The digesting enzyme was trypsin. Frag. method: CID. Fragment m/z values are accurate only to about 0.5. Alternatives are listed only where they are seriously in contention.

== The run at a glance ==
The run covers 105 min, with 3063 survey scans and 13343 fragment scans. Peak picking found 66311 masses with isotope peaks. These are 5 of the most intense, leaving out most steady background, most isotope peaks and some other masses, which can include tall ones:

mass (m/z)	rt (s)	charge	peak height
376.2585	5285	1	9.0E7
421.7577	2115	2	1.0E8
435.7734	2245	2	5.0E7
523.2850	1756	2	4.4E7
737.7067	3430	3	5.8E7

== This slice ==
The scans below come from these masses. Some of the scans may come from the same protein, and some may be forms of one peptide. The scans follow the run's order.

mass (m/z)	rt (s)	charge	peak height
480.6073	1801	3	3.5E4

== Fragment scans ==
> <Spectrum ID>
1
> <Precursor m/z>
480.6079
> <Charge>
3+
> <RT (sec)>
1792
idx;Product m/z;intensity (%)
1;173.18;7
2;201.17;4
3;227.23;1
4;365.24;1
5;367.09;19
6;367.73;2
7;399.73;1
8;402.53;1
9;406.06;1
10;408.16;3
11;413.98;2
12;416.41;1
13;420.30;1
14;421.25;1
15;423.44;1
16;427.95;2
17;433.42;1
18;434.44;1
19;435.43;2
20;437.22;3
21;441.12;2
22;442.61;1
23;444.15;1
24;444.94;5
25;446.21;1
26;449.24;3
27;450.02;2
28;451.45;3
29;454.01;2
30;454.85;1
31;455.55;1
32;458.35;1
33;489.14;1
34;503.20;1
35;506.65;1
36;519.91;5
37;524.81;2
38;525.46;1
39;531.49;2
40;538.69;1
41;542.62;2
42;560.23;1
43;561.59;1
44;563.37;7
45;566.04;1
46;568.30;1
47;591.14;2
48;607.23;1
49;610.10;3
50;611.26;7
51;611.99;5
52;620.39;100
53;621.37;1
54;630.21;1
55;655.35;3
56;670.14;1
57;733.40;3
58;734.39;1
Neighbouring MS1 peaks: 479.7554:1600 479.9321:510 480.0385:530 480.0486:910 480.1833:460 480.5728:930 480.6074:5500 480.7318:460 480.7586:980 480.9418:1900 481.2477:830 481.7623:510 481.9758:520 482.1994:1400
Candidate: not identified

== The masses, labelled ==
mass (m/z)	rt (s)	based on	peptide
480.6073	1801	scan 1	unassigned